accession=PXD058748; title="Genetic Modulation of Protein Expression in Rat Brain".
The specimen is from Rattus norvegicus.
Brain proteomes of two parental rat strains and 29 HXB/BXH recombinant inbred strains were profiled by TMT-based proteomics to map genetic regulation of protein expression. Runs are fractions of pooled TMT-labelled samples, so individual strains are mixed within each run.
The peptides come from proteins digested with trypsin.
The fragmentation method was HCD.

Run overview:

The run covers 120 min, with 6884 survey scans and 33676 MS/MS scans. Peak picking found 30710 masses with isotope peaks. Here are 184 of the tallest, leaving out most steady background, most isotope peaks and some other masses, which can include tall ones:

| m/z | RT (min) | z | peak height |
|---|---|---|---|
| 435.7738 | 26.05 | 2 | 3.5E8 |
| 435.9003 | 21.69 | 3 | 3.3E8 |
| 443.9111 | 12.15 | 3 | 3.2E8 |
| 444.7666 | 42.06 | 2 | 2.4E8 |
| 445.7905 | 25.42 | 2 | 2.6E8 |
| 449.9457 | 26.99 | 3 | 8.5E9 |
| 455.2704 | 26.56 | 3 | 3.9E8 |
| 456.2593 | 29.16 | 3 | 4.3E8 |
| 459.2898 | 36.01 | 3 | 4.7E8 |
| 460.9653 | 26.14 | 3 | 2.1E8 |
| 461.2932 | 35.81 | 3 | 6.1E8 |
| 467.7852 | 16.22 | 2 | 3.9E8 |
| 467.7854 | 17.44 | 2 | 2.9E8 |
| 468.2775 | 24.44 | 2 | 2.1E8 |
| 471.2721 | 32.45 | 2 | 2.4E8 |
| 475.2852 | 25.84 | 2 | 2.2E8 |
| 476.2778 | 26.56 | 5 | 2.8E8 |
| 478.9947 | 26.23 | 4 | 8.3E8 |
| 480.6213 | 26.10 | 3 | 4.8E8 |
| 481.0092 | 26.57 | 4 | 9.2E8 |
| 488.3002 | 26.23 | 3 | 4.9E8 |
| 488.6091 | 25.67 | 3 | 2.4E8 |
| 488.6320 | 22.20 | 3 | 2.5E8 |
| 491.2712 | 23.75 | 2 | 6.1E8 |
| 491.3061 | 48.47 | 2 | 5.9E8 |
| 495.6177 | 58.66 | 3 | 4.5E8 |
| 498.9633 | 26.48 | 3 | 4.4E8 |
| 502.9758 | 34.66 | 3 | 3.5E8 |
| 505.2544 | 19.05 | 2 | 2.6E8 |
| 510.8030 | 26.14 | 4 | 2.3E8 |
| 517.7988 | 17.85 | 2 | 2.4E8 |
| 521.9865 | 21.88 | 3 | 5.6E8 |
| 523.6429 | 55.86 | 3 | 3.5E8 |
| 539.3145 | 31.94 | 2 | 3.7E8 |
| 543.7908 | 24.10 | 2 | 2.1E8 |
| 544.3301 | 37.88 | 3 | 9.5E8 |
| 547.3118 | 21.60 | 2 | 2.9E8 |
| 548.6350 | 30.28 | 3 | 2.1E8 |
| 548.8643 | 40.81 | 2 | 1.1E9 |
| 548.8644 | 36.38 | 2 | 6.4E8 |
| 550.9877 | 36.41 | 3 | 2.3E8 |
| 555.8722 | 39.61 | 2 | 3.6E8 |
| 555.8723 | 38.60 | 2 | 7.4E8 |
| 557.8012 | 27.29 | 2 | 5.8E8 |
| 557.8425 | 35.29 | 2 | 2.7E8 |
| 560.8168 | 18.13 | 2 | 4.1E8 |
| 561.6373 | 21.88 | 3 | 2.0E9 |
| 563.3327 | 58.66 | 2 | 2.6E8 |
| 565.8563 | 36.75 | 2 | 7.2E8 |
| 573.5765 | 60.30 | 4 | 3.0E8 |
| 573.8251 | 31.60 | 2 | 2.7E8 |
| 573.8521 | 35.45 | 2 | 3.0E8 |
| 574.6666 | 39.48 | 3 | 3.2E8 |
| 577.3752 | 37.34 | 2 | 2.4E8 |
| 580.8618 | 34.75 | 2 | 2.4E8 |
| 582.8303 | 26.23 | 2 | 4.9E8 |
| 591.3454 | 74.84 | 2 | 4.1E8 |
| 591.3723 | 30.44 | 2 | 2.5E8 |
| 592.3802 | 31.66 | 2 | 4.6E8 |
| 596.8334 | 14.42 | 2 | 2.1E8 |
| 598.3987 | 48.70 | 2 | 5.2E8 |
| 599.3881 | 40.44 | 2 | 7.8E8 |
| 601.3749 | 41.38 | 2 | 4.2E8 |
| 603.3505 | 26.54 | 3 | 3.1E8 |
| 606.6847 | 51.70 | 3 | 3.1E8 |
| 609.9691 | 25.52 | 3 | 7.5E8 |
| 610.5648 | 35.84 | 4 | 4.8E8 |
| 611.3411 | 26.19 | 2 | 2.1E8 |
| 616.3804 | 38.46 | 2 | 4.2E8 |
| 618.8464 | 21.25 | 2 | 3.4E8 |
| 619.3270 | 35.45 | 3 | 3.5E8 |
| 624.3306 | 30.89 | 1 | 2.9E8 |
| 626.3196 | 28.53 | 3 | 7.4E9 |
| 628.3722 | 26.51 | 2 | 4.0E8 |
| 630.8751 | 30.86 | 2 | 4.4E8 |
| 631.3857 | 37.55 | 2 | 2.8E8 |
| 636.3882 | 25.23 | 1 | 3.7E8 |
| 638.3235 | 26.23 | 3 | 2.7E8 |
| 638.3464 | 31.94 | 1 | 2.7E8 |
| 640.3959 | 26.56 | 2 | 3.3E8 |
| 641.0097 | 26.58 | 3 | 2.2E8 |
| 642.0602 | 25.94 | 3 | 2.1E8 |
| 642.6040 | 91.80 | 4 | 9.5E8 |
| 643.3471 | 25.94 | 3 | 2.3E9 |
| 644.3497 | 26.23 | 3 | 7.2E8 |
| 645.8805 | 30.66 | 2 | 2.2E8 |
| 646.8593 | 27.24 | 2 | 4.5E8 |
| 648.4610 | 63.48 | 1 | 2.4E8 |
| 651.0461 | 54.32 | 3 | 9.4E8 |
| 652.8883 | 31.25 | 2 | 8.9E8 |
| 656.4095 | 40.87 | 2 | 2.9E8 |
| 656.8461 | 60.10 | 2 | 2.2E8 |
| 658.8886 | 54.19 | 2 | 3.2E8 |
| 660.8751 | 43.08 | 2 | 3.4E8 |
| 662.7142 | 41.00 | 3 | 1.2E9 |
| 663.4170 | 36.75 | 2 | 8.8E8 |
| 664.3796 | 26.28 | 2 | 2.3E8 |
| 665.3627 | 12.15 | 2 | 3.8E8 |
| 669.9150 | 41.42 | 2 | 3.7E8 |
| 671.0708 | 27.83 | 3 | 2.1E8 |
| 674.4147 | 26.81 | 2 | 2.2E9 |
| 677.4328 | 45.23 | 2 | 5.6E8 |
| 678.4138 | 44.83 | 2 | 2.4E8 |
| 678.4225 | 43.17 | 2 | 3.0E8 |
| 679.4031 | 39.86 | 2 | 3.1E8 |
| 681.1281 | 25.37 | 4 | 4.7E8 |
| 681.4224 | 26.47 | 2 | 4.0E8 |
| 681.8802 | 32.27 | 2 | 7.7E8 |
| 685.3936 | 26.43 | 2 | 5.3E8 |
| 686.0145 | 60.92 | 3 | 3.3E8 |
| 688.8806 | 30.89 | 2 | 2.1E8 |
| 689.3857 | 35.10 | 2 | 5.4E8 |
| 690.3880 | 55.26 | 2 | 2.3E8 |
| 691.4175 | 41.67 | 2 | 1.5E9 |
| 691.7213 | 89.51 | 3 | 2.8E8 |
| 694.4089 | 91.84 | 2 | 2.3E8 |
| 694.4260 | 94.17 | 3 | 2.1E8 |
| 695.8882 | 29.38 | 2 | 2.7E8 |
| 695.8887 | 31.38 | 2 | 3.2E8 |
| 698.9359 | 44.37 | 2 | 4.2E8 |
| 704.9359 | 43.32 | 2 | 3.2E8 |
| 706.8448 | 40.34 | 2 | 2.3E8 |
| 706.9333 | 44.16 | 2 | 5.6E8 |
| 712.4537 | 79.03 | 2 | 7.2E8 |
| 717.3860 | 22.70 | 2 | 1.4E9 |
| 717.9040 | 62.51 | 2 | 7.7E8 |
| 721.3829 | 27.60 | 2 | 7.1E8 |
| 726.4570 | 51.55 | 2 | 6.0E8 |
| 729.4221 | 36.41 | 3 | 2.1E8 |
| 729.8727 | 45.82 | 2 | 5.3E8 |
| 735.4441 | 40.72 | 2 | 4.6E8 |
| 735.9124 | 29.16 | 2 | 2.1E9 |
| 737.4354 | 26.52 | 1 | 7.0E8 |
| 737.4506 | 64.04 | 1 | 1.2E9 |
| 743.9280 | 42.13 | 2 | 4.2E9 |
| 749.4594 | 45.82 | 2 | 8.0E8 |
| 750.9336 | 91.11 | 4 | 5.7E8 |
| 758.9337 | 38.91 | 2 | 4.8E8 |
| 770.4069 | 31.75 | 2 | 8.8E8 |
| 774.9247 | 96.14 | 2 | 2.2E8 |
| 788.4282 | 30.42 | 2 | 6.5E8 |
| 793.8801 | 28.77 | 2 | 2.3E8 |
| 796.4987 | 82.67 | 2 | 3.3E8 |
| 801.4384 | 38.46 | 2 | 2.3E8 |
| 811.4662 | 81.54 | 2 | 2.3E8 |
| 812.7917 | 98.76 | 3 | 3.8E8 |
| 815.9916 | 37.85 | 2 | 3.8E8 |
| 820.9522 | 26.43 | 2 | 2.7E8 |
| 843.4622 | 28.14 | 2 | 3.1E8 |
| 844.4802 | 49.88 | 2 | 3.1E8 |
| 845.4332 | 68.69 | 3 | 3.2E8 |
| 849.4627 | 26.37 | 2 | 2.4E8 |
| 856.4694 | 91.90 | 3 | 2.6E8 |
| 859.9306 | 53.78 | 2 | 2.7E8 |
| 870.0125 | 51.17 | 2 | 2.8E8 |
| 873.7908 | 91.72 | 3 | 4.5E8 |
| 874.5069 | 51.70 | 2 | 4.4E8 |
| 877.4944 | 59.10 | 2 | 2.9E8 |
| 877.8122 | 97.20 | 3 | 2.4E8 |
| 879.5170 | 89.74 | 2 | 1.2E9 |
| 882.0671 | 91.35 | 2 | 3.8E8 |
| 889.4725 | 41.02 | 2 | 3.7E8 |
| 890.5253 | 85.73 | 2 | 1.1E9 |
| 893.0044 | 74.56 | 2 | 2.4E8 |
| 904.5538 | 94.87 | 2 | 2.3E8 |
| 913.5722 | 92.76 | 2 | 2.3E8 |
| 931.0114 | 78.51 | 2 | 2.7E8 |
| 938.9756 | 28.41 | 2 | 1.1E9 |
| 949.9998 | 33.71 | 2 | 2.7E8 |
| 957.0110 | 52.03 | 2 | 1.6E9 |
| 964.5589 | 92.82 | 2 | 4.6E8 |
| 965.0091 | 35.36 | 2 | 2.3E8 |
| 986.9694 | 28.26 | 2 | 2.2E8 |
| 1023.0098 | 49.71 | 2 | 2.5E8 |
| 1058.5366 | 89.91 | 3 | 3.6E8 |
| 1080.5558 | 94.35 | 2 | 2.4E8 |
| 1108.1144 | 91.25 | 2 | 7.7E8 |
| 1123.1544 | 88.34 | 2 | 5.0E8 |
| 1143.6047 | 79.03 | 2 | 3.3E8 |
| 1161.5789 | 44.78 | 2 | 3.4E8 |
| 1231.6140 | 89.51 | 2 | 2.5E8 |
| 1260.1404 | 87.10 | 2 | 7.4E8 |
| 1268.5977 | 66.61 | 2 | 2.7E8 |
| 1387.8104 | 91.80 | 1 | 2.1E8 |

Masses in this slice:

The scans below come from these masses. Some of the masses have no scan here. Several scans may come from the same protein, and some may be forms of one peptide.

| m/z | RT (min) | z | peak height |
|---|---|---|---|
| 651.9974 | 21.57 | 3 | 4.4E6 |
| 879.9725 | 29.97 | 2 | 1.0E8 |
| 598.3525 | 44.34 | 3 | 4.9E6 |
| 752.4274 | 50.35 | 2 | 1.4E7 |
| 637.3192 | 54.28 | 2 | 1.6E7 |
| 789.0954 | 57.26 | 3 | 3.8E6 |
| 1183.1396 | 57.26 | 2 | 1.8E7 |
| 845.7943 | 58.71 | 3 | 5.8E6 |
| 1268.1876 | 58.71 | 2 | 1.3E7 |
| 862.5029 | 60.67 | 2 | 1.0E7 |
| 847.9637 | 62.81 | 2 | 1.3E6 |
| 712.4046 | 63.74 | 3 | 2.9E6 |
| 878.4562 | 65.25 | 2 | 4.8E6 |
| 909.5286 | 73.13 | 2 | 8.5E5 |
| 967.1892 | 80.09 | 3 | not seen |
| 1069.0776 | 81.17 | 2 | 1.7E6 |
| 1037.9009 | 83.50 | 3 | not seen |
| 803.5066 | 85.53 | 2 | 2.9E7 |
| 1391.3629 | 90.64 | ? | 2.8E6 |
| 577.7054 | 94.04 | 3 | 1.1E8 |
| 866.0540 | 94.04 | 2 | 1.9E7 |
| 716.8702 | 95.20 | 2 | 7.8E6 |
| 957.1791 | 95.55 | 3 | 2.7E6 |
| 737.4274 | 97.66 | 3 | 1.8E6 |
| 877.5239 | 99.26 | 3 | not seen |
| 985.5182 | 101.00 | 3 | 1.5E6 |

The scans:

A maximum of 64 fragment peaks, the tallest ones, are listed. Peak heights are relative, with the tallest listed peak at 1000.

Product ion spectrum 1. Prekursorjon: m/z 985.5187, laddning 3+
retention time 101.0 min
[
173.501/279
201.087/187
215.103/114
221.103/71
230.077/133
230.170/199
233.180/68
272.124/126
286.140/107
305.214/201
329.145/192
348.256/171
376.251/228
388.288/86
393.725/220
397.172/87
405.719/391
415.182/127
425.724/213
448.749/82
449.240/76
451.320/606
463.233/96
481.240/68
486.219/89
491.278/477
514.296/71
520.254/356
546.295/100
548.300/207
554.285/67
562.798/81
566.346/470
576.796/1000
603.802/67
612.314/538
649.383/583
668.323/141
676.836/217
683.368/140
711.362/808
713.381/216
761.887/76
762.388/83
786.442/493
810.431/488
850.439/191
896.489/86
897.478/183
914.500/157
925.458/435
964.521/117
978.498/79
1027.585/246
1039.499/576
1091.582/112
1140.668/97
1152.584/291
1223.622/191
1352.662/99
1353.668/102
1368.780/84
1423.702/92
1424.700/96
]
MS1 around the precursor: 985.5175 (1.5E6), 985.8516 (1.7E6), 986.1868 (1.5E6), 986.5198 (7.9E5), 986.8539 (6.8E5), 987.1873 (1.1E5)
Peptide call: [+304.2071]-ADGYVDNLAEAVDLLLQHM[+15.9949]DK[+304.2071]
Estimated confidence: confident, 99%
Next best: -
Assignments: 201.087: internal-AE, 215.103: internal-VD, 230.077: internal-DN, 272.124: internal-AEA, 286.140: internal-AVD, 305.214: whole tag, 329.145: internal-VDN, 348.256: a1, 376.251: b1, 393.725: y4-CH4SO^2, 415.182: internal-EAVD, 425.724: y4^2, 451.320: y1, 481.240: y5-NH3^2, 491.278: b2, 514.296: y6-CH4SO^2, 546.295: y6^2, 548.300: b3, 566.346: y2, 649.383: y3-CH4SO, 683.368: a4, 711.362: b4, 713.381: y3, 786.442: y4-CH4SO, 810.431: b5, 850.439: y4, 914.500: y5-CH4SO, 925.458: b6, 978.498: y5, 1027.585: y6-CH4SO, 1039.499: b7, 1091.582: y6, 1140.668: y7-CH4SO, 1152.584: b8, 1223.622: b9, 1352.662: b10, 1353.668: b10 iso1, 1368.780: y9-CH4SO, 1423.702: b11, 1424.700: b11 iso1

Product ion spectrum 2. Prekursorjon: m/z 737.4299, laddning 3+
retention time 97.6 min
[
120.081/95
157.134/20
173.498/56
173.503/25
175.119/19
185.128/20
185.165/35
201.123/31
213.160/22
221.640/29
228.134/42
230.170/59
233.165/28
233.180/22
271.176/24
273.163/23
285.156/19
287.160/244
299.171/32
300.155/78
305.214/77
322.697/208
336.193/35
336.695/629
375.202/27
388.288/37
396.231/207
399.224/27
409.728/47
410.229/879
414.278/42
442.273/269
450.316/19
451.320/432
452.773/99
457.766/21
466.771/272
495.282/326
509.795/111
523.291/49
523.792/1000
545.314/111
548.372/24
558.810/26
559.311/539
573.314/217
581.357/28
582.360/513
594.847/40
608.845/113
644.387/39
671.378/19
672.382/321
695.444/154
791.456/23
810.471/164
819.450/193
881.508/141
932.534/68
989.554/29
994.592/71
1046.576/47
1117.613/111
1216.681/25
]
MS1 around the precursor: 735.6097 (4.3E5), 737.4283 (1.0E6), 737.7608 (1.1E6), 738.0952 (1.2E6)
Peptide call: [+304.2071]-HMVFLGGAVLADIMK[+304.2071]
Estimated confidence: confident, 99%
Next best: -
Assignments: 120.081: imm(F), 157.134: internal-LA-CO, 185.128: internal-LA, 185.165: internal-VL-CO, 213.160: internal-VL, 221.640: b1^2, 228.134: internal-LGG, 285.156: internal-GGAV, 287.160: b2^2, 299.171: internal-LGGA, 300.155: internal-LAD, 305.214: whole tag, 336.695: b3^2, 375.202: internal-FLGG, 399.224: internal-VLAD, 410.229: b4^2, 414.278: a1, 442.273: b1, 451.320: y1, 457.766: b5-H2O^2, 466.771: b5^2, 495.282: b6^2, 523.792: b7^2, 545.314: a2, 559.311: b8^2, 573.314: b2, 582.360: y2, 608.845: b9^2, 644.387: a3, 672.382: b3, 695.444: y3, 791.456: a4, 810.471: y4, 819.450: b4, 881.508: y5, 932.534: b5, 989.554: b6, 994.592: y6, 1046.576: b7, 1117.613: b8, 1216.681: b9

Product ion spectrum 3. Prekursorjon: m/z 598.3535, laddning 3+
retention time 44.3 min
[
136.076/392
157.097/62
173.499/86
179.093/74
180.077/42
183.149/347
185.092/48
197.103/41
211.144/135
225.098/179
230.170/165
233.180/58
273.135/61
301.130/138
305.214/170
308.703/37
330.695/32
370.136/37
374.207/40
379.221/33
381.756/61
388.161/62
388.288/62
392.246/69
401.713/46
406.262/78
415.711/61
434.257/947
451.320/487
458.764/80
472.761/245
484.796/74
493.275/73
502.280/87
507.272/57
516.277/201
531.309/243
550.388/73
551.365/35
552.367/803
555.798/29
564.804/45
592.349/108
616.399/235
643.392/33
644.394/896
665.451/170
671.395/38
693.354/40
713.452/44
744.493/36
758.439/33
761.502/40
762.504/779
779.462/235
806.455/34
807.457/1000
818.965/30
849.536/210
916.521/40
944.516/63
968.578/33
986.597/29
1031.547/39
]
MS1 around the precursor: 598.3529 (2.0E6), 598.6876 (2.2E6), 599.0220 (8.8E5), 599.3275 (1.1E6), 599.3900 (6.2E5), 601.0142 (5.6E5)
Peptide call: [+304.2071]-EPIYHSPITK[+304.2071]
Estimated confidence: confident, 99%
Next best: -
Assignments: 136.076: imm(Y), 157.097: internal-SP-CO, 183.149: internal-PI-CO, 185.092: internal-SP, 197.103: internal-HS-CO, 211.144: internal-PI, 225.098: internal-HS, 273.135: internal-YH-CO, 301.130: internal-YH, 305.214: whole tag, 374.207: internal-PIY, 381.756: y4^2, 388.161: internal-YHS, 406.262: a1, 434.257: b1, 451.320: y1, 472.761: b5^2, 484.796: y6-H2O^2, 507.272: b6-H2O^2, 516.277: b6^2, 531.309: b2, 552.367: y2, 555.798: b7-H2O^2, 564.804: b7^2, 592.349: precursor-H2O^3, 616.399: a3, 644.394: b3, 665.451: y3, 671.395: y9-H2O^2, 744.493: y4-H2O, 762.504: y4, 779.462: a4, 807.457: b4, 849.536: y5, 916.521: a5, 944.516: b5, 968.578: y6-H2O, 986.597: y6, 1031.547: b6

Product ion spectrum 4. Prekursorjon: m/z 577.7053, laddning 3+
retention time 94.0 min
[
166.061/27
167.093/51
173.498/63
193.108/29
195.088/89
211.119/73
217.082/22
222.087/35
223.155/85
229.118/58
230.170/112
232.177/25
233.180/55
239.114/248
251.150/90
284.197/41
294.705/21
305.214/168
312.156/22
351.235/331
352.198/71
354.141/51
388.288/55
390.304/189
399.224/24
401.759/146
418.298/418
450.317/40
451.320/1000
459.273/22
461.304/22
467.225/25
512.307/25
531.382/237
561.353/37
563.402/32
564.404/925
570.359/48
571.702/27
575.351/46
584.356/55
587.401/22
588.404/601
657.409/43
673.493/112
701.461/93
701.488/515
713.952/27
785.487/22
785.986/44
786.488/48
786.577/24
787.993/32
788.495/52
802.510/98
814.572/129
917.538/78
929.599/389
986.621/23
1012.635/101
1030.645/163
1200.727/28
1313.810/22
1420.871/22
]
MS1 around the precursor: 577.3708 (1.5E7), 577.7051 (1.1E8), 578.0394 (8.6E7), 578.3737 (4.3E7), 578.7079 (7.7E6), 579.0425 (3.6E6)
Peptide call: [+304.2071]-ILGLLDTHLK[+304.2071]
Estimated confidence: confident, 99%
Next best: -
Assignments: 211.119: internal-TH-CO, 217.082: internal-DT, 223.155: internal-HL-CO, 229.118: internal-LD, 239.114: internal-TH, 251.150: internal-HL, 284.197: internal-LGL, 305.214: whole tag, 351.235: y3^2, 352.198: internal-THL, 354.141: internal-DTH, 390.304: a1, 399.224: internal-GLLD, 401.759: y4^2, 418.298: b1, 451.320: y1, 459.273: y5^2, 467.225: internal-LDTH, 531.382: b2, 564.404: y2, 571.702: precursor-H2O^3, 575.351: b8-H2O^2, 584.356: b8^2, 588.404: b3, 657.409: y9^2, 673.493: a4, 701.461: y3, 701.488: b4, 785.487: y4-NH3, 786.577: a5, 802.510: y4, 814.572: b5, 917.538: y5, 929.599: b6, 1012.635: b7-H2O, 1030.645: b7, 1200.727: y8, 1313.810: y9

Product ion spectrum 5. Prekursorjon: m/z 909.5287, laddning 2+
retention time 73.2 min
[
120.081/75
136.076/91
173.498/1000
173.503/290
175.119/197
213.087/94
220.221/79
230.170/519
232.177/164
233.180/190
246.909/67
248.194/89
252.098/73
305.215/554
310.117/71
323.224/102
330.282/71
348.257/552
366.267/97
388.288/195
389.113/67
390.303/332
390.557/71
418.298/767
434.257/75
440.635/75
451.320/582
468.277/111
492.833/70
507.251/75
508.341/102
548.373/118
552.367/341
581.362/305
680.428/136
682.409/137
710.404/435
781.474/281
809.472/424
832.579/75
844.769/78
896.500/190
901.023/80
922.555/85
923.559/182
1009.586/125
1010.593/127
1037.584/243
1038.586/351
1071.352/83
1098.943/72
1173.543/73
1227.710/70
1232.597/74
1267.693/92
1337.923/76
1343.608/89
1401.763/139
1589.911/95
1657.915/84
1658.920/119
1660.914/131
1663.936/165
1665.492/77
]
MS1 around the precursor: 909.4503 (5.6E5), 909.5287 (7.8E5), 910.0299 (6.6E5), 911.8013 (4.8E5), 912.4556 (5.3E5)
Peptide call: [+304.2071]-LYEVIDTQTK[+304.2071]
Estimated confidence: confident, 99%
Next best: -
Assignments: 136.076: imm(Y), 305.215: whole tag, 390.303: a1, 418.298: b1, 451.320: y1, 552.367: y2, 581.362: b2, 680.428: y3, 682.409: a3, 710.404: b3, 781.474: y4, 809.472: b4, 896.500: y5, 901.023: precursor-NH3^2, 922.555: b5, 1009.586: y6, 1010.593: y6 iso1, 1037.584: b6

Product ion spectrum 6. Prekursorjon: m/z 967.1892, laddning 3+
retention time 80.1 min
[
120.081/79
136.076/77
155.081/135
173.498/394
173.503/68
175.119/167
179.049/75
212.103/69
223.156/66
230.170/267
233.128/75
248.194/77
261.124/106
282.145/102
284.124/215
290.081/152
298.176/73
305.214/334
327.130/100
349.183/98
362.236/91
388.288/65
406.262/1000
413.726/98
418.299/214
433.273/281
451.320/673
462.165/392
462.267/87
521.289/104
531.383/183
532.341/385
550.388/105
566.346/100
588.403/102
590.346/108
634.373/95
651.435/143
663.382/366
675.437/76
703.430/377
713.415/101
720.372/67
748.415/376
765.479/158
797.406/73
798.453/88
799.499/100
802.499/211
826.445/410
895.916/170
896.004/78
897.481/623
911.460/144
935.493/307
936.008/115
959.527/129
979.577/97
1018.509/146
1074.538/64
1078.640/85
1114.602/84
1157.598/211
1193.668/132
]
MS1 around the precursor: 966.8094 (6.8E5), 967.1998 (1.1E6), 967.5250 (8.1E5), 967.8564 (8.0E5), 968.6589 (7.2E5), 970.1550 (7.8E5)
Peptide call: [+304.2071]-QVMYAPYPTTHIDVDVNTVK[+304.2071]
Estimated confidence: confident, 99%
Next best: -
Assignments: 136.076: imm(Y), 305.214: whole tag, 433.273: b1, 451.320: y1, 532.341: b2, 550.388: y2, 651.435: y3, 663.382: b3, 765.479: y4, 797.406: b11^2, 798.453: a4, 826.445: b4, 897.481: b5, 911.460: b13^2, 979.577: y6, 1018.509: b15^2, 1078.640: y7, 1157.598: b7, 1193.668: y8

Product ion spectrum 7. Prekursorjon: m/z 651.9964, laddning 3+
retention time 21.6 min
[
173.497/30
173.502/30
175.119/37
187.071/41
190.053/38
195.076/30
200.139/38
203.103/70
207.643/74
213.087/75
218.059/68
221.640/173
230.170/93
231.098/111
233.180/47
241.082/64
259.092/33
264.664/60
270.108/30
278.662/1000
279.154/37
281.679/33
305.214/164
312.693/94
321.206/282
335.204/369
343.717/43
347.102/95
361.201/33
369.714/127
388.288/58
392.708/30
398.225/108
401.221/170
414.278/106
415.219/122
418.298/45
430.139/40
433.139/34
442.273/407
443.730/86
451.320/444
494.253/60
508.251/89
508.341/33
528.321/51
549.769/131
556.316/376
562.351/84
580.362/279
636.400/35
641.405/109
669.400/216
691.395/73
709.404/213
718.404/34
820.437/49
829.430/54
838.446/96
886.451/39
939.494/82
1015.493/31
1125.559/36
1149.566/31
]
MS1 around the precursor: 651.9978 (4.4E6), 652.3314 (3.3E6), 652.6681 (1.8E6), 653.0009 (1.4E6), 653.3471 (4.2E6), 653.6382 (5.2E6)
Peptide call: [+304.2071]-HNLC[+57.0215]GETEEEK[+304.2071]
Estimated confidence: confident, 99%
Next best: -
Assignments: 187.071: internal-GE, 203.103: internal-ET-CO, 213.087: internal-ET-H2O, 218.059: internal-C[+57.0215]G, 221.640: b1^2, 231.098: internal-ET, 241.082: internal-EE-H2O, 259.092: internal-EE, 278.662: b2^2, 281.679: y2-H2O^2, 305.214: whole tag, 335.204: b3^2, 347.102: internal-C[+57.0215]GE, 414.278: a1, 415.219: b4^2, 442.273: b1, 443.730: b5^2, 451.320: y1, 508.251: b6^2, 528.321: a2, 549.769: b7-H2O^2, 556.316: b2, 562.351: y2-H2O, 580.362: y2, 641.405: a3, 669.400: b3, 691.395: y3-H2O, 709.404: y3, 820.437: y4-H2O, 829.430: b4, 838.446: y4, 886.451: b5, 939.494: y5, 1015.493: b6, 1125.559: y7

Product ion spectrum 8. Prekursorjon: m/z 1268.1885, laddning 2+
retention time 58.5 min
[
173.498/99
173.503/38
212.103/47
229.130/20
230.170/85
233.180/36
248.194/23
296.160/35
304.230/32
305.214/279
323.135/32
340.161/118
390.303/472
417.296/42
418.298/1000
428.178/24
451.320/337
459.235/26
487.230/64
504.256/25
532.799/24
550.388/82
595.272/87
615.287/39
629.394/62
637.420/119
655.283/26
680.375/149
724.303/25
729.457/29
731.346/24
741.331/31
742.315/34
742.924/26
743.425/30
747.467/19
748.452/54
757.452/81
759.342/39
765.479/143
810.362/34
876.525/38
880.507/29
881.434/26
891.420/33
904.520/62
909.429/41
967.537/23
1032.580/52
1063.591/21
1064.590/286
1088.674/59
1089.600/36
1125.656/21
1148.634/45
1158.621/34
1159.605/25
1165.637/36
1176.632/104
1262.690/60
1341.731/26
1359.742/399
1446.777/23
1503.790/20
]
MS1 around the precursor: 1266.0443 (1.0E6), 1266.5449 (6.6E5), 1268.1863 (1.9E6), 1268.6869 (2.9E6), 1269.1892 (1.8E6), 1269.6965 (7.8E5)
Peptide call: [+304.2071]-IPNQFQGSPPTPSDQSVK[+304.2071]
Estimated confidence: confident, 99%
Next best: -
Assignments: 212.103: internal-PN, 296.160: internal-PPT, 305.214: whole tag, 340.161: internal-PNQ, 390.303: a1, 418.298: b1, 428.178: internal-PSDQ, 451.320: y1, 487.230: internal-PNQF, 550.388: y2, 595.272: internal-PPTPSD, 615.287: internal-PNQFQ, 629.394: b3, 637.420: y3, 680.375: y10^2, 729.457: a4, 747.467: y4-H2O, 748.452: y4-NH3, 757.452: b4, 765.479: y4, 876.525: a5, 880.507: y5, 904.520: b5, 967.537: y6, 1032.580: b6, 1064.590: y7, 1089.600: b7, 1148.634: a8, 1158.621: b8-H2O, 1159.605: b8-NH3, 1165.637: y8, 1176.632: b8, 1262.690: y9, 1341.731: y10-H2O, 1359.742: y10, 1446.777: y11, 1503.790: y12

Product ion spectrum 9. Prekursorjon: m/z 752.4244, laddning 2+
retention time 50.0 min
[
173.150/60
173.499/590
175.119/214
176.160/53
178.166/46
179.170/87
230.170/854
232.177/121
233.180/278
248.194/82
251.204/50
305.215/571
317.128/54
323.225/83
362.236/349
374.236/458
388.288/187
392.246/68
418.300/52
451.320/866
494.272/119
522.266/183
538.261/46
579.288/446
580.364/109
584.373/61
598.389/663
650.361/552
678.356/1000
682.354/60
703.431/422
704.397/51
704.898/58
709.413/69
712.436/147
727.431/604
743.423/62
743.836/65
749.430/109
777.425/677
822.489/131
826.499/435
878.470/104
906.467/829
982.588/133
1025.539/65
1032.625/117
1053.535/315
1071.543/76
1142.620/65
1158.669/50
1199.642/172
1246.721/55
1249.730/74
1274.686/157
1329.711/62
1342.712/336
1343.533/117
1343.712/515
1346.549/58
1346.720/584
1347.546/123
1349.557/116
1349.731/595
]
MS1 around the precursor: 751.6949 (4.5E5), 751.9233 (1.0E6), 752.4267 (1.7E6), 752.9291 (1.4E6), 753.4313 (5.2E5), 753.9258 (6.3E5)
Peptide call: [+304.2071]-GC[+57.0215]GVVEFK[+304.2071]
Estimated confidence: confident, 99%
Next best: -
Assignments: 305.215: whole tag, 317.128: internal-C[+57.0215]GV, 362.236: b1, 451.320: y1, 494.272: a2, 522.266: b2, 579.288: b3, 598.389: y2, 650.361: a4, 678.356: b4, 727.431: y3, 743.423: precursor-H2O^2, 749.430: a5, 777.425: b5, 826.499: y4, 878.470: a6, 906.467: b6, 982.588: y6, 1025.539: a7, 1053.535: b7, 1142.620: y7

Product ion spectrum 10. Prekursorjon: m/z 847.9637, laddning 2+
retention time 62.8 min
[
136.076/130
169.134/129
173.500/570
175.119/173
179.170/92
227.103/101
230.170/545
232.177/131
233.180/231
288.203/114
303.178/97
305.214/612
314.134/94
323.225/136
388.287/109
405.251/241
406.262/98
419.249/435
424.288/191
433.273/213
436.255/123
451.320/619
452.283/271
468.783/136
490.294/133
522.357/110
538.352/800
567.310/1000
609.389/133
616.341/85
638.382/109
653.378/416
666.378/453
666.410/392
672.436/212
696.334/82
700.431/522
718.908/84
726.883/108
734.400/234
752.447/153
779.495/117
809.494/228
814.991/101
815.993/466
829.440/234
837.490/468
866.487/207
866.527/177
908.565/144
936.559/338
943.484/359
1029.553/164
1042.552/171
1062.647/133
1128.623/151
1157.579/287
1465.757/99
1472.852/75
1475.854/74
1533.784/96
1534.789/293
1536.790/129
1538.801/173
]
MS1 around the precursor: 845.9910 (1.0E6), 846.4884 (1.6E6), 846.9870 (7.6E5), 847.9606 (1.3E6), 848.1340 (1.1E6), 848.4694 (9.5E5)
Peptide call: [+304.2071]-FDVYNVDSK[+304.2071]
Estimated confidence: confident, 99%
Next best: -
Assignments: 136.076: imm(Y), 305.214: whole tag, 424.288: a1, 451.320: y1, 452.283: b1, 538.352: y2, 567.310: b2, 638.382: a3, 653.378: y3, 666.378: b3, 752.447: y4, 829.440: b4, 866.487: y5, 943.484: b5, 1029.553: y6, 1042.552: b6, 1128.623: y7, 1157.579: b7

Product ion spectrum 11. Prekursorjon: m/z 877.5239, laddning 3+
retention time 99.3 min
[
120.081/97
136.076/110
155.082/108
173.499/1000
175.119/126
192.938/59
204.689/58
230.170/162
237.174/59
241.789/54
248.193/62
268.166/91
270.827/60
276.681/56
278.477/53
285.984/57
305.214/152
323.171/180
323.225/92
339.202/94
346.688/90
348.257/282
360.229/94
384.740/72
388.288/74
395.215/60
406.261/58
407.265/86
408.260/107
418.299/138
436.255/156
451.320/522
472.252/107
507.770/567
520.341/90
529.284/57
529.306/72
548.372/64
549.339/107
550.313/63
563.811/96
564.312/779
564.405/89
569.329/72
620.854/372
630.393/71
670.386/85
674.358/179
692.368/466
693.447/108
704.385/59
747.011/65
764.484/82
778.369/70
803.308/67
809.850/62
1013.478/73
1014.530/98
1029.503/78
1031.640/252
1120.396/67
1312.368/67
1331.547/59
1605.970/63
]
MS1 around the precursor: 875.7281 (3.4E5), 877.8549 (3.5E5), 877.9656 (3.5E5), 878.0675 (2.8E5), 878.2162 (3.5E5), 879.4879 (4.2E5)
Peptide call: [+304.2071]-HSYPPGAILVFLPGLAEIK[+304.2071]
Estimated confidence: confident, 99%
Next best: -
Assignments: 120.081: imm(F), 136.076: imm(Y), 155.082: internal-PG, 268.166: internal-LPG, 305.214: whole tag, 323.171: internal-PPGA, 339.202: internal-PGAI, 346.688: b3^2, 360.229: internal-LVF, 395.215: b4^2, 436.255: internal-PPGAI, 451.320: y1, 472.252: b6^2, 507.770: b7^2, 529.306: b2, 549.339: internal-PPGAIL, 564.312: b8^2, 564.405: y2, 620.854: b9^2, 670.386: b10^2, 674.358: b3-H2O, 692.368: b3, 693.447: y3, 764.484: y4, 1014.530: b7, 1031.640: y7

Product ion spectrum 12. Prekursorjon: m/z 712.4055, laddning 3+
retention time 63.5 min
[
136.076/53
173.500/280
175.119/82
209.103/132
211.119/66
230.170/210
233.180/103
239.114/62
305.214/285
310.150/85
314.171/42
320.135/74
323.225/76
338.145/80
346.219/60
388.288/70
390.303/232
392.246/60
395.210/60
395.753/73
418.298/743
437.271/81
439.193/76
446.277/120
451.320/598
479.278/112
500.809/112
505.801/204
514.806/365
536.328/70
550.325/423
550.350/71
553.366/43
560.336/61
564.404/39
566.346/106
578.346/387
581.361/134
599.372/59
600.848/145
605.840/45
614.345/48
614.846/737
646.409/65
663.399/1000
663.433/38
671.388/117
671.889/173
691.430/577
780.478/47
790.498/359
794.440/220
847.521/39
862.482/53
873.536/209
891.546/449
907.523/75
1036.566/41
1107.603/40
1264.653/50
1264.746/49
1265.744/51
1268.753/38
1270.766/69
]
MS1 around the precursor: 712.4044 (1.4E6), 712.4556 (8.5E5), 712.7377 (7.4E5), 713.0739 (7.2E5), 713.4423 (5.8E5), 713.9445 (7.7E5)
Peptide call: [+304.2071]-SSVLVTHAELMPDK[+304.2071]
Estimated confidence: confident, 99%
Next best: -
Assignments: 209.103: internal-HA, 211.119: internal-TH-CO, 239.114: internal-TH, 305.214: whole tag, 310.150: internal-THA, 314.171: internal-AEL, 320.135: internal-HAE-H2O, 338.145: internal-HAE, 392.246: b1, 439.193: internal-THAE, 451.320: y1, 479.278: b2, 505.801: b7-H2O^2, 514.806: b7^2, 550.325: b8^2, 550.350: a3, 560.336: b3-H2O, 566.346: y2, 578.346: b3, 605.840: b9-H2O^2, 614.846: b9^2, 663.399: y3, 663.433: a4, 671.388: b10^2, 671.889: b10^2 iso1, 691.430: b4, 790.498: b5, 794.440: y4, 873.536: b6-H2O, 891.546: b6, 907.523: y5, 1036.566: y6, 1107.603: y7

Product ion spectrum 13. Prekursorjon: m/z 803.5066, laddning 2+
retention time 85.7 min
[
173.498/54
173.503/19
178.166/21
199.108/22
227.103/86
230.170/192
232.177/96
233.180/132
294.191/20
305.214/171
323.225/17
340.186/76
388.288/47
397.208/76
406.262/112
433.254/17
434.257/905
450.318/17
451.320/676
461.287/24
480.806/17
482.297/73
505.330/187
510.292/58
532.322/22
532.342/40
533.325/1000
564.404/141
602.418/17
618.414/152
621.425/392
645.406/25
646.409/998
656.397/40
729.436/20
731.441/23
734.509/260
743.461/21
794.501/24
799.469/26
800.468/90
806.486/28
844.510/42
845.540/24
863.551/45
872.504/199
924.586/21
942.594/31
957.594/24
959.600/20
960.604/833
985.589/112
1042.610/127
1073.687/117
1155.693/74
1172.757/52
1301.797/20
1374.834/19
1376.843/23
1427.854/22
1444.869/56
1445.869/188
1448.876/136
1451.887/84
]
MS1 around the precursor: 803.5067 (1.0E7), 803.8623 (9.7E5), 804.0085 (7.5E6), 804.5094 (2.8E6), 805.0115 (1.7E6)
Peptide call: [+304.2071]-EVLPELGIK[+304.2071]
Estimated confidence: confident, 99%
Next best: -
Assignments: 199.108: internal-PE-CO, 227.103: internal-PE, 305.214: whole tag, 340.186: internal-LPE, 397.208: internal-PELG, 406.262: a1, 434.257: b1, 451.320: y1, 480.806: y6^2, 505.330: a2, 510.292: internal-PELGI, 533.325: b2, 564.404: y2, 618.414: a3, 621.425: y3, 646.409: b3, 734.509: y4, 743.461: b4, 794.501: precursor-H2O^2, 844.510: a5, 845.540: y5-H2O, 863.551: y5, 872.504: b5, 942.594: y6-H2O, 957.594: a6, 960.604: y6, 985.589: b6, 1042.610: b7, 1073.687: y7, 1155.693: b8, 1172.757: y8

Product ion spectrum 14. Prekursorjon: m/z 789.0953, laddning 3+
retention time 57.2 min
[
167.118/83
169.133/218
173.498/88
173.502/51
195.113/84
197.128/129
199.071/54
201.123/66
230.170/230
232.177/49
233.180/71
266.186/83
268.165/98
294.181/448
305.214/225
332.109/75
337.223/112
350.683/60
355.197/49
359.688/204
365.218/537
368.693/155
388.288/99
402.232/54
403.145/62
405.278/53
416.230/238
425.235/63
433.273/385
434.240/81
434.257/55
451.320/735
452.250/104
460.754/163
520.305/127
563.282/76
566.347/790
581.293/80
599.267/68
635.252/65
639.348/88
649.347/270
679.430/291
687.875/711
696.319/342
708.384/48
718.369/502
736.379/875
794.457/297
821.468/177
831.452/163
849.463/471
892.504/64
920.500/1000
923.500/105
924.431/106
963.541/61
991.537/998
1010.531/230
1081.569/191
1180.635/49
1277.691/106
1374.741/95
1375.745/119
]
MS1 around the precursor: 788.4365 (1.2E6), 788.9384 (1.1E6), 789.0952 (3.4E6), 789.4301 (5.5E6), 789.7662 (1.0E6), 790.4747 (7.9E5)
Peptide call: [+304.2071]-QSESIAAPPVASEDIDK[+304.2071]
Estimated confidence: confident, 99%
Next best: -
Assignments: 167.118: internal-PP-CO, 169.133: internal-PV-CO, 195.113: internal-PP, 197.128: internal-PV, 201.123: internal-SI, 268.165: internal-PVA, 294.181: internal-PPV, 305.214: whole tag, 332.109: internal-SED, 355.197: internal-PVAS, 365.218: internal-APPV, 403.145: internal-ASED, 405.278: a1, 433.273: b1, 451.320: y1, 452.250: internal-PPVAS, 520.305: b2, 566.347: y2, 581.293: internal-PPVASE, 599.267: internal-PVASED, 639.348: y9^2, 649.347: b3, 679.430: y3, 687.875: y10^2, 708.384: a4, 718.369: b4-H2O, 736.379: b4, 794.457: y4, 821.468: a5, 831.452: b5-H2O, 849.463: b5, 892.504: a6, 920.500: b6, 923.500: y5, 963.541: a7, 991.537: b7, 1010.531: y6, 1081.569: y7, 1180.635: y8, 1277.691: y9, 1374.741: y10, 1375.745: y10 iso1

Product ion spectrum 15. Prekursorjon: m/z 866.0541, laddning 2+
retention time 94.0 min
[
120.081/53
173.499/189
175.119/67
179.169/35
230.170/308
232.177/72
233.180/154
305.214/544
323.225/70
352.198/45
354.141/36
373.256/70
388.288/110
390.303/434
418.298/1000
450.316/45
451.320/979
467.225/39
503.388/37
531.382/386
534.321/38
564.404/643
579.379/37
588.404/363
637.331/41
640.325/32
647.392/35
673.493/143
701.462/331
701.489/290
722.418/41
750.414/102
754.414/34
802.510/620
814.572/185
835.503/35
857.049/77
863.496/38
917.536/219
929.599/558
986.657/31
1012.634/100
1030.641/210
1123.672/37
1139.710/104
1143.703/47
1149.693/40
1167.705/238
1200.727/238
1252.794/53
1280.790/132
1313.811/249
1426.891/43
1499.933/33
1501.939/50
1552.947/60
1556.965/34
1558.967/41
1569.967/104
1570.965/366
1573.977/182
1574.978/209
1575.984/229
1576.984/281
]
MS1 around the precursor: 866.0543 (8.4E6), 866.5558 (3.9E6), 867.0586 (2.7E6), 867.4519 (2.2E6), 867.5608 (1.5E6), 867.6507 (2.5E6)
The same neutral mass as scan 4, in a different charge state and at about the same time. Recurring here: scan 4's b7, y1, y2, y3, y4, y5, y8 and y9.
Peptide call: [+304.2071]-ILGLLDTHLK[+304.2071]
Estimated confidence: confident, 99%
Next best: -
Assignments: 305.214: whole tag, 352.198: internal-THL, 354.141: internal-DTH, 390.303: a1, 418.298: b1, 451.320: y1, 467.225: internal-LDTH, 503.388: a2, 531.382: b2, 564.404: y2, 588.404: b3, 673.493: a4, 701.462: y3, 701.489: b4, 802.510: y4, 814.572: b5, 857.049: precursor-H2O^2, 917.536: y5, 929.599: b6, 1012.634: b7-H2O, 1030.641: b7, 1139.710: a8, 1143.703: y7, 1149.693: b8-H2O, 1167.705: b8, 1200.727: y8, 1252.794: a9, 1280.790: b9, 1313.811: y9

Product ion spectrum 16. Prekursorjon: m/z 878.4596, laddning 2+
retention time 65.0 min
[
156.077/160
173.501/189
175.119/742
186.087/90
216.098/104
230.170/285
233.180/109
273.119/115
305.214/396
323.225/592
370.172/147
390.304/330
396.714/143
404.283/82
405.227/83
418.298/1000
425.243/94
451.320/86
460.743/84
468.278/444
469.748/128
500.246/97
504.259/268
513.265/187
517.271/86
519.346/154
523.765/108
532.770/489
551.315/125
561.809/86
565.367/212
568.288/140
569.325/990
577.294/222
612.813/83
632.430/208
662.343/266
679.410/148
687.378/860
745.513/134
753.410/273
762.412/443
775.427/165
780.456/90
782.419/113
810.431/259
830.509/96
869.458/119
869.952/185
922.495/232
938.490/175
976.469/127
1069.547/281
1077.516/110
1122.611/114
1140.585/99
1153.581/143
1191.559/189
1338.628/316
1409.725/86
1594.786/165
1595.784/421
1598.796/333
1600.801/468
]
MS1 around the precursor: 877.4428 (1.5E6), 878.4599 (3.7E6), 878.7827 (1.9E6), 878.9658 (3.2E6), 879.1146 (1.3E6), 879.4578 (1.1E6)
Peptide call: [+304.2071]-LFNTSSDAVNLDR
Estimated confidence: confident, 99%
Next best: -
Assignments: 175.119: y1, 273.119: y2-NH3, 305.214: whole tag, 390.304: a1, 418.298: b1, 500.246: y4-NH3, 517.271: y4, 565.367: b2, 679.410: b3, 687.378: y6, 780.456: b4, 869.458: precursor-H2O^2, 869.952: precursor-NH3^2, 976.469: y9, 1069.547: b7, 1077.516: y10, 1140.585: b8, 1191.559: y11, 1338.628: y12

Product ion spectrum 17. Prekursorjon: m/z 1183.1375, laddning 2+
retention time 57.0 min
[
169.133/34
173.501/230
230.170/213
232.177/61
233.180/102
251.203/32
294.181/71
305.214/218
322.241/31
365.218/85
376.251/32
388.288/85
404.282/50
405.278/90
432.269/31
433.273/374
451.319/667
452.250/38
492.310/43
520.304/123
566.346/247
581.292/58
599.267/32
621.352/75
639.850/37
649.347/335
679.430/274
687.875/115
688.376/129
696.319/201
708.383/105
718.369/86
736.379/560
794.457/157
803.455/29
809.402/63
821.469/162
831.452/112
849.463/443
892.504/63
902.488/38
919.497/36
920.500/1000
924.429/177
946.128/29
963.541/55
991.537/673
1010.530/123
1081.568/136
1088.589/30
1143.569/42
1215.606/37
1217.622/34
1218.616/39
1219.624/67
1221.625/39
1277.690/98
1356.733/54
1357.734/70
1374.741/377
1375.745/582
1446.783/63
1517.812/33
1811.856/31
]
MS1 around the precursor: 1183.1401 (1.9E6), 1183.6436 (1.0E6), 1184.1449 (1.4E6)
Same neutral mass as scan 14, in a different charge state and at about the same time. The peaks in common include scan 14's y2, y3, y4, y6, y7, y9, y10 and y10^2.
Peptide call: [+304.2071]-QSESIAAPPVASEDIDK[+304.2071]
Estimated confidence: confident, 99%
Next best: -
Assignments: 294.181: internal-PPV, 305.214: whole tag, 365.218: internal-APPV, 405.278: a1, 433.273: b1, 451.319: y1, 452.250: internal-PPVAS, 492.310: a2, 520.304: b2, 566.346: y2, 581.292: internal-PPVASE, 599.267: internal-PVASED, 621.352: a3, 649.347: b3, 679.430: y3, 687.875: y10^2, 688.376: y10^2 iso1, 708.383: a4, 718.369: b4-H2O, 736.379: b4, 794.457: y4, 821.469: a5, 831.452: b5-H2O, 849.463: b5, 892.504: a6, 902.488: b6-H2O, 920.500: b6, 963.541: a7, 991.537: b7, 1010.530: y6, 1081.568: y7, 1088.589: b8, 1277.690: y9, 1356.733: y10-H2O, 1357.734: y10-H2O iso1, 1374.741: y10, 1375.745: y10 iso1

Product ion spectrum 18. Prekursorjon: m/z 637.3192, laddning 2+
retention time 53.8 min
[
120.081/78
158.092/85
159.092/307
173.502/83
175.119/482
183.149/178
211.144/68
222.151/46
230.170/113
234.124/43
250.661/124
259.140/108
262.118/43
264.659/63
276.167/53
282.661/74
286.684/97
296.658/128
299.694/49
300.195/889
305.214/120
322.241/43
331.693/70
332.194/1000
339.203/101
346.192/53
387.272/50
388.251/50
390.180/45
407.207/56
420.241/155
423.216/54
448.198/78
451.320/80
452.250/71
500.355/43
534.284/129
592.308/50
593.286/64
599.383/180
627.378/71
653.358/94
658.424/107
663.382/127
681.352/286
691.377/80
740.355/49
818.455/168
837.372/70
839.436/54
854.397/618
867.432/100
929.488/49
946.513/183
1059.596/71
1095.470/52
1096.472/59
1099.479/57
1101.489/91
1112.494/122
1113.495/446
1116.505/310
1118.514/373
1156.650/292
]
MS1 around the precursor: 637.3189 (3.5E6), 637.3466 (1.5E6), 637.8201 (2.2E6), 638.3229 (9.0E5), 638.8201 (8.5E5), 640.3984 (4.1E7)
Peptide call: [+304.2071]-DNFWMTR
Estimated confidence: confident, 99%
Next best: -
Assignments: 120.081: imm(F), 158.092: y1-NH3, 159.092: imm(W), 175.119: y1, 259.140: y2-NH3, 276.167: y2, 305.214: whole tag, 390.180: y3-NH3, 407.207: y3, 420.241: b1, 448.198: internal-NFW, 534.284: b2, 593.286: y4, 653.358: a3, 681.352: b3, 740.355: y5, 837.372: y6-NH3, 839.436: a4, 854.397: y6, 867.432: b4

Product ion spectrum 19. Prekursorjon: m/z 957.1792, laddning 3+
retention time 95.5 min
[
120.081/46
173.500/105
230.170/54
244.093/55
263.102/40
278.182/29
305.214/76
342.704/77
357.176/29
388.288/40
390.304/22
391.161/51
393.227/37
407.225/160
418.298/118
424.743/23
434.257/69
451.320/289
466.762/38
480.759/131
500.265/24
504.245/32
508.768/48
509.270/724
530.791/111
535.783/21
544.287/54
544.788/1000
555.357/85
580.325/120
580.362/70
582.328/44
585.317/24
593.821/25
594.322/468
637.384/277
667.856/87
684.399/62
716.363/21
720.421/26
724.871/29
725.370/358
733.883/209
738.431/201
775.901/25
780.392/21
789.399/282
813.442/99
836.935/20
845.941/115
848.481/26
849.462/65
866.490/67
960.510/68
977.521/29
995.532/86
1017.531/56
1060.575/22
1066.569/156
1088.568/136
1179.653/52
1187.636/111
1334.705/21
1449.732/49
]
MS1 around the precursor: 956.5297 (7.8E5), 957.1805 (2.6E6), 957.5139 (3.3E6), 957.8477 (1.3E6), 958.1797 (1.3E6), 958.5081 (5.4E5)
Peptide call: [+304.2071]-IHEEFGAVFDQLIAEQTGEK[+304.2071]
Estimated confidence: confident, 99%
Next best: -
Assignments: 120.081: imm(F), 244.093: internal-DQ, 263.102: internal-FD, 278.182: b2^2, 305.214: whole tag, 342.704: b3^2, 357.176: internal-DQL, 390.304: a1, 391.161: internal-FDQ, 407.225: b4^2, 418.298: b1, 424.743: y5-H2O^2, 451.320: y1, 480.759: b5^2, 500.265: b6-H2O^2, 504.245: internal-FDQL, 509.270: b6^2, 535.783: b7-H2O^2, 544.788: b7^2, 555.357: b2, 580.362: y2, 585.317: b8-H2O^2, 594.322: b8^2, 637.384: y3, 667.856: b9^2, 684.399: b3, 716.363: b10-H2O^2, 720.421: y4-H2O, 725.370: b10^2, 738.431: y4, 780.392: b11-H2O^2, 789.399: b11^2, 813.442: b4, 836.935: b12-H2O^2, 845.941: b12^2, 848.481: y5-H2O, 849.462: y5-NH3, 866.490: y5, 960.510: b5, 977.521: y6-H2O, 995.532: y6, 1017.531: b6, 1060.575: a7, 1066.569: y7, 1088.568: b7, 1179.653: y8, 1187.636: b8, 1334.705: b9, 1449.732: b10

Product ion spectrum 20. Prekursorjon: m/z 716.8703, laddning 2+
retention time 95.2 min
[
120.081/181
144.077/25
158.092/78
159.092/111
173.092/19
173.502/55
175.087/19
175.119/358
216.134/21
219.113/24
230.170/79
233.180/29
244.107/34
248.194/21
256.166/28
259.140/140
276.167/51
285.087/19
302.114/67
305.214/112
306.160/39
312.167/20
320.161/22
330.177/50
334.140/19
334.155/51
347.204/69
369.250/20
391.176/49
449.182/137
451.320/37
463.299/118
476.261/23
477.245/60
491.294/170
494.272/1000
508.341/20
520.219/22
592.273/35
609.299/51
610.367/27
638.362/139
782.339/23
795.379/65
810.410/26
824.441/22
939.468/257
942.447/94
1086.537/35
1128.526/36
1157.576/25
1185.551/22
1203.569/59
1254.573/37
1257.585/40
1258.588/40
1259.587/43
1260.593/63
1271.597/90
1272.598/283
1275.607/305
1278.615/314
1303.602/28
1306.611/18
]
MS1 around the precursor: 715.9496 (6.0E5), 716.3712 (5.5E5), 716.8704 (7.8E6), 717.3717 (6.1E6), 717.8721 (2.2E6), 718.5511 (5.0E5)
Peptide call: [+304.2071]-WFWDFATR
Estimated confidence: confident, 99%
Next best: -
Assignments: 120.081: imm(F), 158.092: y1-NH3, 159.092: imm(W), 173.092: internal-AT, 175.119: y1, 219.113: internal-FA, 259.140: y2-NH3, 276.167: y2, 302.114: internal-WD, 305.214: whole tag, 306.160: internal-FW-CO, 320.161: internal-FAT, 330.177: y3-NH3, 334.140: internal-DFA, 334.155: internal-FW, 347.204: y3, 449.182: internal-FWD, 463.299: a1, 476.261: y4-H2O, 477.245: y4-NH3, 491.294: b1, 494.272: y4, 520.219: internal-WDFA, 592.273: y5-NH3, 609.299: y5, 610.367: a2, 638.362: b2, 795.379: y6, 824.441: b3, 939.468: b4, 942.447: y7, 1086.537: b5, 1157.576: b6

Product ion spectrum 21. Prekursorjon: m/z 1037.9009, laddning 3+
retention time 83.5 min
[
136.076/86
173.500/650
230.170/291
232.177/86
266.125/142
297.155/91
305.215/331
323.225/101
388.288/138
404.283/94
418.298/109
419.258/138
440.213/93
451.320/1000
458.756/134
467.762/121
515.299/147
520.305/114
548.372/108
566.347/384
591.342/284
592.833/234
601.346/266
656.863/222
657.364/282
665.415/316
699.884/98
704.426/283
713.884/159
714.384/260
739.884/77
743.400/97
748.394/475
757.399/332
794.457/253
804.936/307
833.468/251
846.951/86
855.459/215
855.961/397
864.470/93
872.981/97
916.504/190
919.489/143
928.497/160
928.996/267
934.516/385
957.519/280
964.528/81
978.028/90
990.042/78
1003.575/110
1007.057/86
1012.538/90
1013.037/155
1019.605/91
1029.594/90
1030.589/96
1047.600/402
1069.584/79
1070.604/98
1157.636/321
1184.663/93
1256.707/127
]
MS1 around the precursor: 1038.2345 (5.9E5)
Peptide call: [+304.2071]-NTALETLHQNSITQVSIYEVDK[+304.2071]
Estimated confidence: confident, 99%
Next best: -
Assignments: 136.076: imm(Y), 266.125: internal-HQ, 305.215: whole tag, 419.258: b1, 451.320: y1, 520.305: b2, 566.347: y2, 591.342: b3, 592.833: b8^2, 656.863: b9^2, 657.364: b9^2 iso1, 665.415: y3, 704.426: b4, 713.884: b10^2, 714.384: b10^2 iso1, 748.394: b11-H2O^2, 757.399: b11^2, 794.457: y4, 804.936: b12-H2O^2, 833.468: b5, 855.459: b13-H2O^2, 855.961: b13-H2O^2 iso1, 864.470: b13^2, 916.504: b6-H2O, 919.489: b14-H2O^2, 928.497: b14^2, 928.996: b14^2 iso1, 934.516: b6, 957.519: y5, 978.028: b15^2, 1012.538: b16-H2O^2, 1013.037: b16-NH3^2, 1019.605: a7, 1029.594: b7-H2O, 1030.589: b7-H2O iso1, 1047.600: b7, 1069.584: b17-NH3^2, 1070.604: y6, 1157.636: y7, 1184.663: b8, 1256.707: y8

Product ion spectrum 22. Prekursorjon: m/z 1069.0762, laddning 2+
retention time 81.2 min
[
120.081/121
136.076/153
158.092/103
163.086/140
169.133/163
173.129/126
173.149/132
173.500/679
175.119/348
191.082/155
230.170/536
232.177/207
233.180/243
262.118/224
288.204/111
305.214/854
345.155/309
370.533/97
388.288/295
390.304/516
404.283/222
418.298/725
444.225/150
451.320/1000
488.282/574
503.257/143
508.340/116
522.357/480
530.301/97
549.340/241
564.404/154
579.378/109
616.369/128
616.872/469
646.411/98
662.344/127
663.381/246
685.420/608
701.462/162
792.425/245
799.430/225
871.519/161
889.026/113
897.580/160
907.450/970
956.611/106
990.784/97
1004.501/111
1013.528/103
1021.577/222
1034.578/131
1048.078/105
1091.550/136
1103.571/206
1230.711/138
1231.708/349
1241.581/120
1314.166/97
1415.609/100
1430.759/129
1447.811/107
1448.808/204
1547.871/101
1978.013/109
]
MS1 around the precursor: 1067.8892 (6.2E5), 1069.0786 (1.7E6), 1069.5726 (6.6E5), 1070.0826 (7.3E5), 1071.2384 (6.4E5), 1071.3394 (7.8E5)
Peptide call: [+304.2071]-LMNEDPVYSVYAK[+304.2071]
Estimated confidence: confident, 99%
Next best: -
Assignments: 136.076: imm(Y), 305.214: whole tag, 390.304: a1, 418.298: b1, 451.320: y1, 522.357: y2, 549.340: b2, 663.381: b3, 685.420: y3, 792.425: b4, 871.519: y5, 907.450: b5, 1004.501: b6, 1034.578: y6, 1103.571: b7, 1230.711: y8

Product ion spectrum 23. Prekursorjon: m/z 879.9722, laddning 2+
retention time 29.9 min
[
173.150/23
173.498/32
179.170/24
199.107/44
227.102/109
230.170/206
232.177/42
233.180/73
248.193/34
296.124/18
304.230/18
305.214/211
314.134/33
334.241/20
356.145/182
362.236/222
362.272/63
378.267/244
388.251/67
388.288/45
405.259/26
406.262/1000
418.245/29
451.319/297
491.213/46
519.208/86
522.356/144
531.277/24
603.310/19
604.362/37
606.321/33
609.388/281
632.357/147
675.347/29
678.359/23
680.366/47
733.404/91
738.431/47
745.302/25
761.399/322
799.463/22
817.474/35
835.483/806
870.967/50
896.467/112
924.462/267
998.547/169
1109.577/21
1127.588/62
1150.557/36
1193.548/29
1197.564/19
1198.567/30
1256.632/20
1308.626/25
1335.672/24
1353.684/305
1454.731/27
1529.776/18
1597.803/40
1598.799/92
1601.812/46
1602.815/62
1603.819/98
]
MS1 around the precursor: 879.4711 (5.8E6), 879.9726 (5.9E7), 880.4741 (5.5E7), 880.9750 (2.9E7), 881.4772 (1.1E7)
Peptide call: [+304.2071]-TPEEYPESAK[+304.2071]
Estimated confidence: confident, 99%
Next best: -
Assignments: 199.107: internal-PE-CO, 227.102: internal-PE, 296.124: internal-PES-H2O, 305.214: whole tag, 314.134: internal-PES, 356.145: internal-PEE, 378.267: a1, 406.262: b1, 418.245: y5^2, 451.319: y1, 519.208: internal-PEEY, 522.356: y2, 604.362: a3, 609.388: y3, 632.357: b3, 733.404: a4, 738.431: y4, 745.302: internal-PEEYPE, 761.399: b4, 817.474: y5-H2O, 835.483: y5, 870.967: precursor-H2O^2, 896.467: a5, 924.462: b5, 998.547: y6, 1109.577: y7-H2O, 1127.588: y7, 1150.557: b7, 1256.632: y8, 1308.626: b9, 1335.672: y9-H2O, 1353.684: y9

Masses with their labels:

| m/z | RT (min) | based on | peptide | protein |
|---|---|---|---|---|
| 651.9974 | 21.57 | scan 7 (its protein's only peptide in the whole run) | [+304.2071]-HNLC[+57.0215]GETEEEK[+304.2071] | Gstm4 (rests on one peptide) |
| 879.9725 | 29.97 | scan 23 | [+304.2071]-TPEEYPESAK[+304.2071] | Ddah1 |
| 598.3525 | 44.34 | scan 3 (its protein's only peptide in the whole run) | [+304.2071]-EPIYHSPITK[+304.2071] | Ophn1 (rests on one peptide) |
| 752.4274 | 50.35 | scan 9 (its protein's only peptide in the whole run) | [+304.2071]-GC[+57.0215]GVVEFK[+304.2071] | Myef2 (rests on one peptide) |
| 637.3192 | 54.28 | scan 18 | [+304.2071]-DNFWMTR | Actr2 |
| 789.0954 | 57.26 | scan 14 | [+304.2071]-QSESIAAPPVASEDIDK[+304.2071] | Dmxl2 |
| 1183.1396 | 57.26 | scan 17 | [+304.2071]-QSESIAAPPVASEDIDK[+304.2071] | Dmxl2 |
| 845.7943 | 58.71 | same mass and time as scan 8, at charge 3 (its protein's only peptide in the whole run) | [+304.2071]-IPNQFQGSPPTPSDQSVK[+304.2071] | Hebp1 (rests on one peptide) |
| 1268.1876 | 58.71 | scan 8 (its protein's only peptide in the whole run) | [+304.2071]-IPNQFQGSPPTPSDQSVK[+304.2071] | Hebp1 (rests on one peptide) |
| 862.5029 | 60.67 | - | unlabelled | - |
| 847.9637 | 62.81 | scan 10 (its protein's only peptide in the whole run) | [+304.2071]-FDVYNVDSK[+304.2071] | Cpne9 (rests on one peptide) |
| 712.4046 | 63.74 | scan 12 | [+304.2071]-SSVLVTHAELMPDK[+304.2071] | Dmxl2 |
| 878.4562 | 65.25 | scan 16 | [+304.2071]-LFNTSSDAVNLDR | Usp46 |
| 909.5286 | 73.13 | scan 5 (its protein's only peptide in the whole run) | [+304.2071]-LYEVIDTQTK[+304.2071] | Snrk (rests on one peptide) |
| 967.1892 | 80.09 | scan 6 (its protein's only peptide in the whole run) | [+304.2071]-QVMYAPYPTTHIDVDVNTVK[+304.2071] | C9orf72 (rests on one peptide) |
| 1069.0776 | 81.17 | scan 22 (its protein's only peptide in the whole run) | [+304.2071]-LMNEDPVYSVYAK[+304.2071] | Stam (rests on one peptide) |
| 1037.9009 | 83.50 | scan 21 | [+304.2071]-NTALETLHQNSITQVSIYEVDK[+304.2071] | Arpc1a |
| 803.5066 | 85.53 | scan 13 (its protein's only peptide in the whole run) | [+304.2071]-EVLPELGIK[+304.2071] | Serine protease inhibitor 2.1 (P09005) (or a close relative) (rests on one peptide) |
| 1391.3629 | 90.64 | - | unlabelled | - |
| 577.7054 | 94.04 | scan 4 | [+304.2071]-ILGLLDTHLK[+304.2071] | Eef1g |
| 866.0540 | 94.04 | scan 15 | [+304.2071]-ILGLLDTHLK[+304.2071] | Eef1g |
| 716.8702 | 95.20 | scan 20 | [+304.2071]-WFWDFATR | Hpx |
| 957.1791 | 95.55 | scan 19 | [+304.2071]-IHEEFGAVFDQLIAEQTGEK[+304.2071] | Tiam1 |
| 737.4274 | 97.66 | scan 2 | [+304.2071]-HMVFLGGAVLADIMK[+304.2071] | Actr2 |
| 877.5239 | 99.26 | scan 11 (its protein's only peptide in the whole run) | [+304.2071]-HSYPPGAILVFLPGLAEIK[+304.2071] | Dhx57 (rests on one peptide) |
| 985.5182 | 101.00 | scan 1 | [+304.2071]-ADGYVDNLAEAVDLLLQHM[+15.9949]DK[+304.2071] | Lhpp |

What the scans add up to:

- Scans 2 and 18: 2 peptides of Actin-related protein 2 (Actr2, Q5M7U6). These scans cover residues 352-366 and 369-375 of its 394 residues.
- Scans 12, 14 and 17: 2 peptides of Dmx-like 2 (Dmxl2, F1M3W5). These scans cover residues 325-338 and 2396-2412 of its 3056 residues.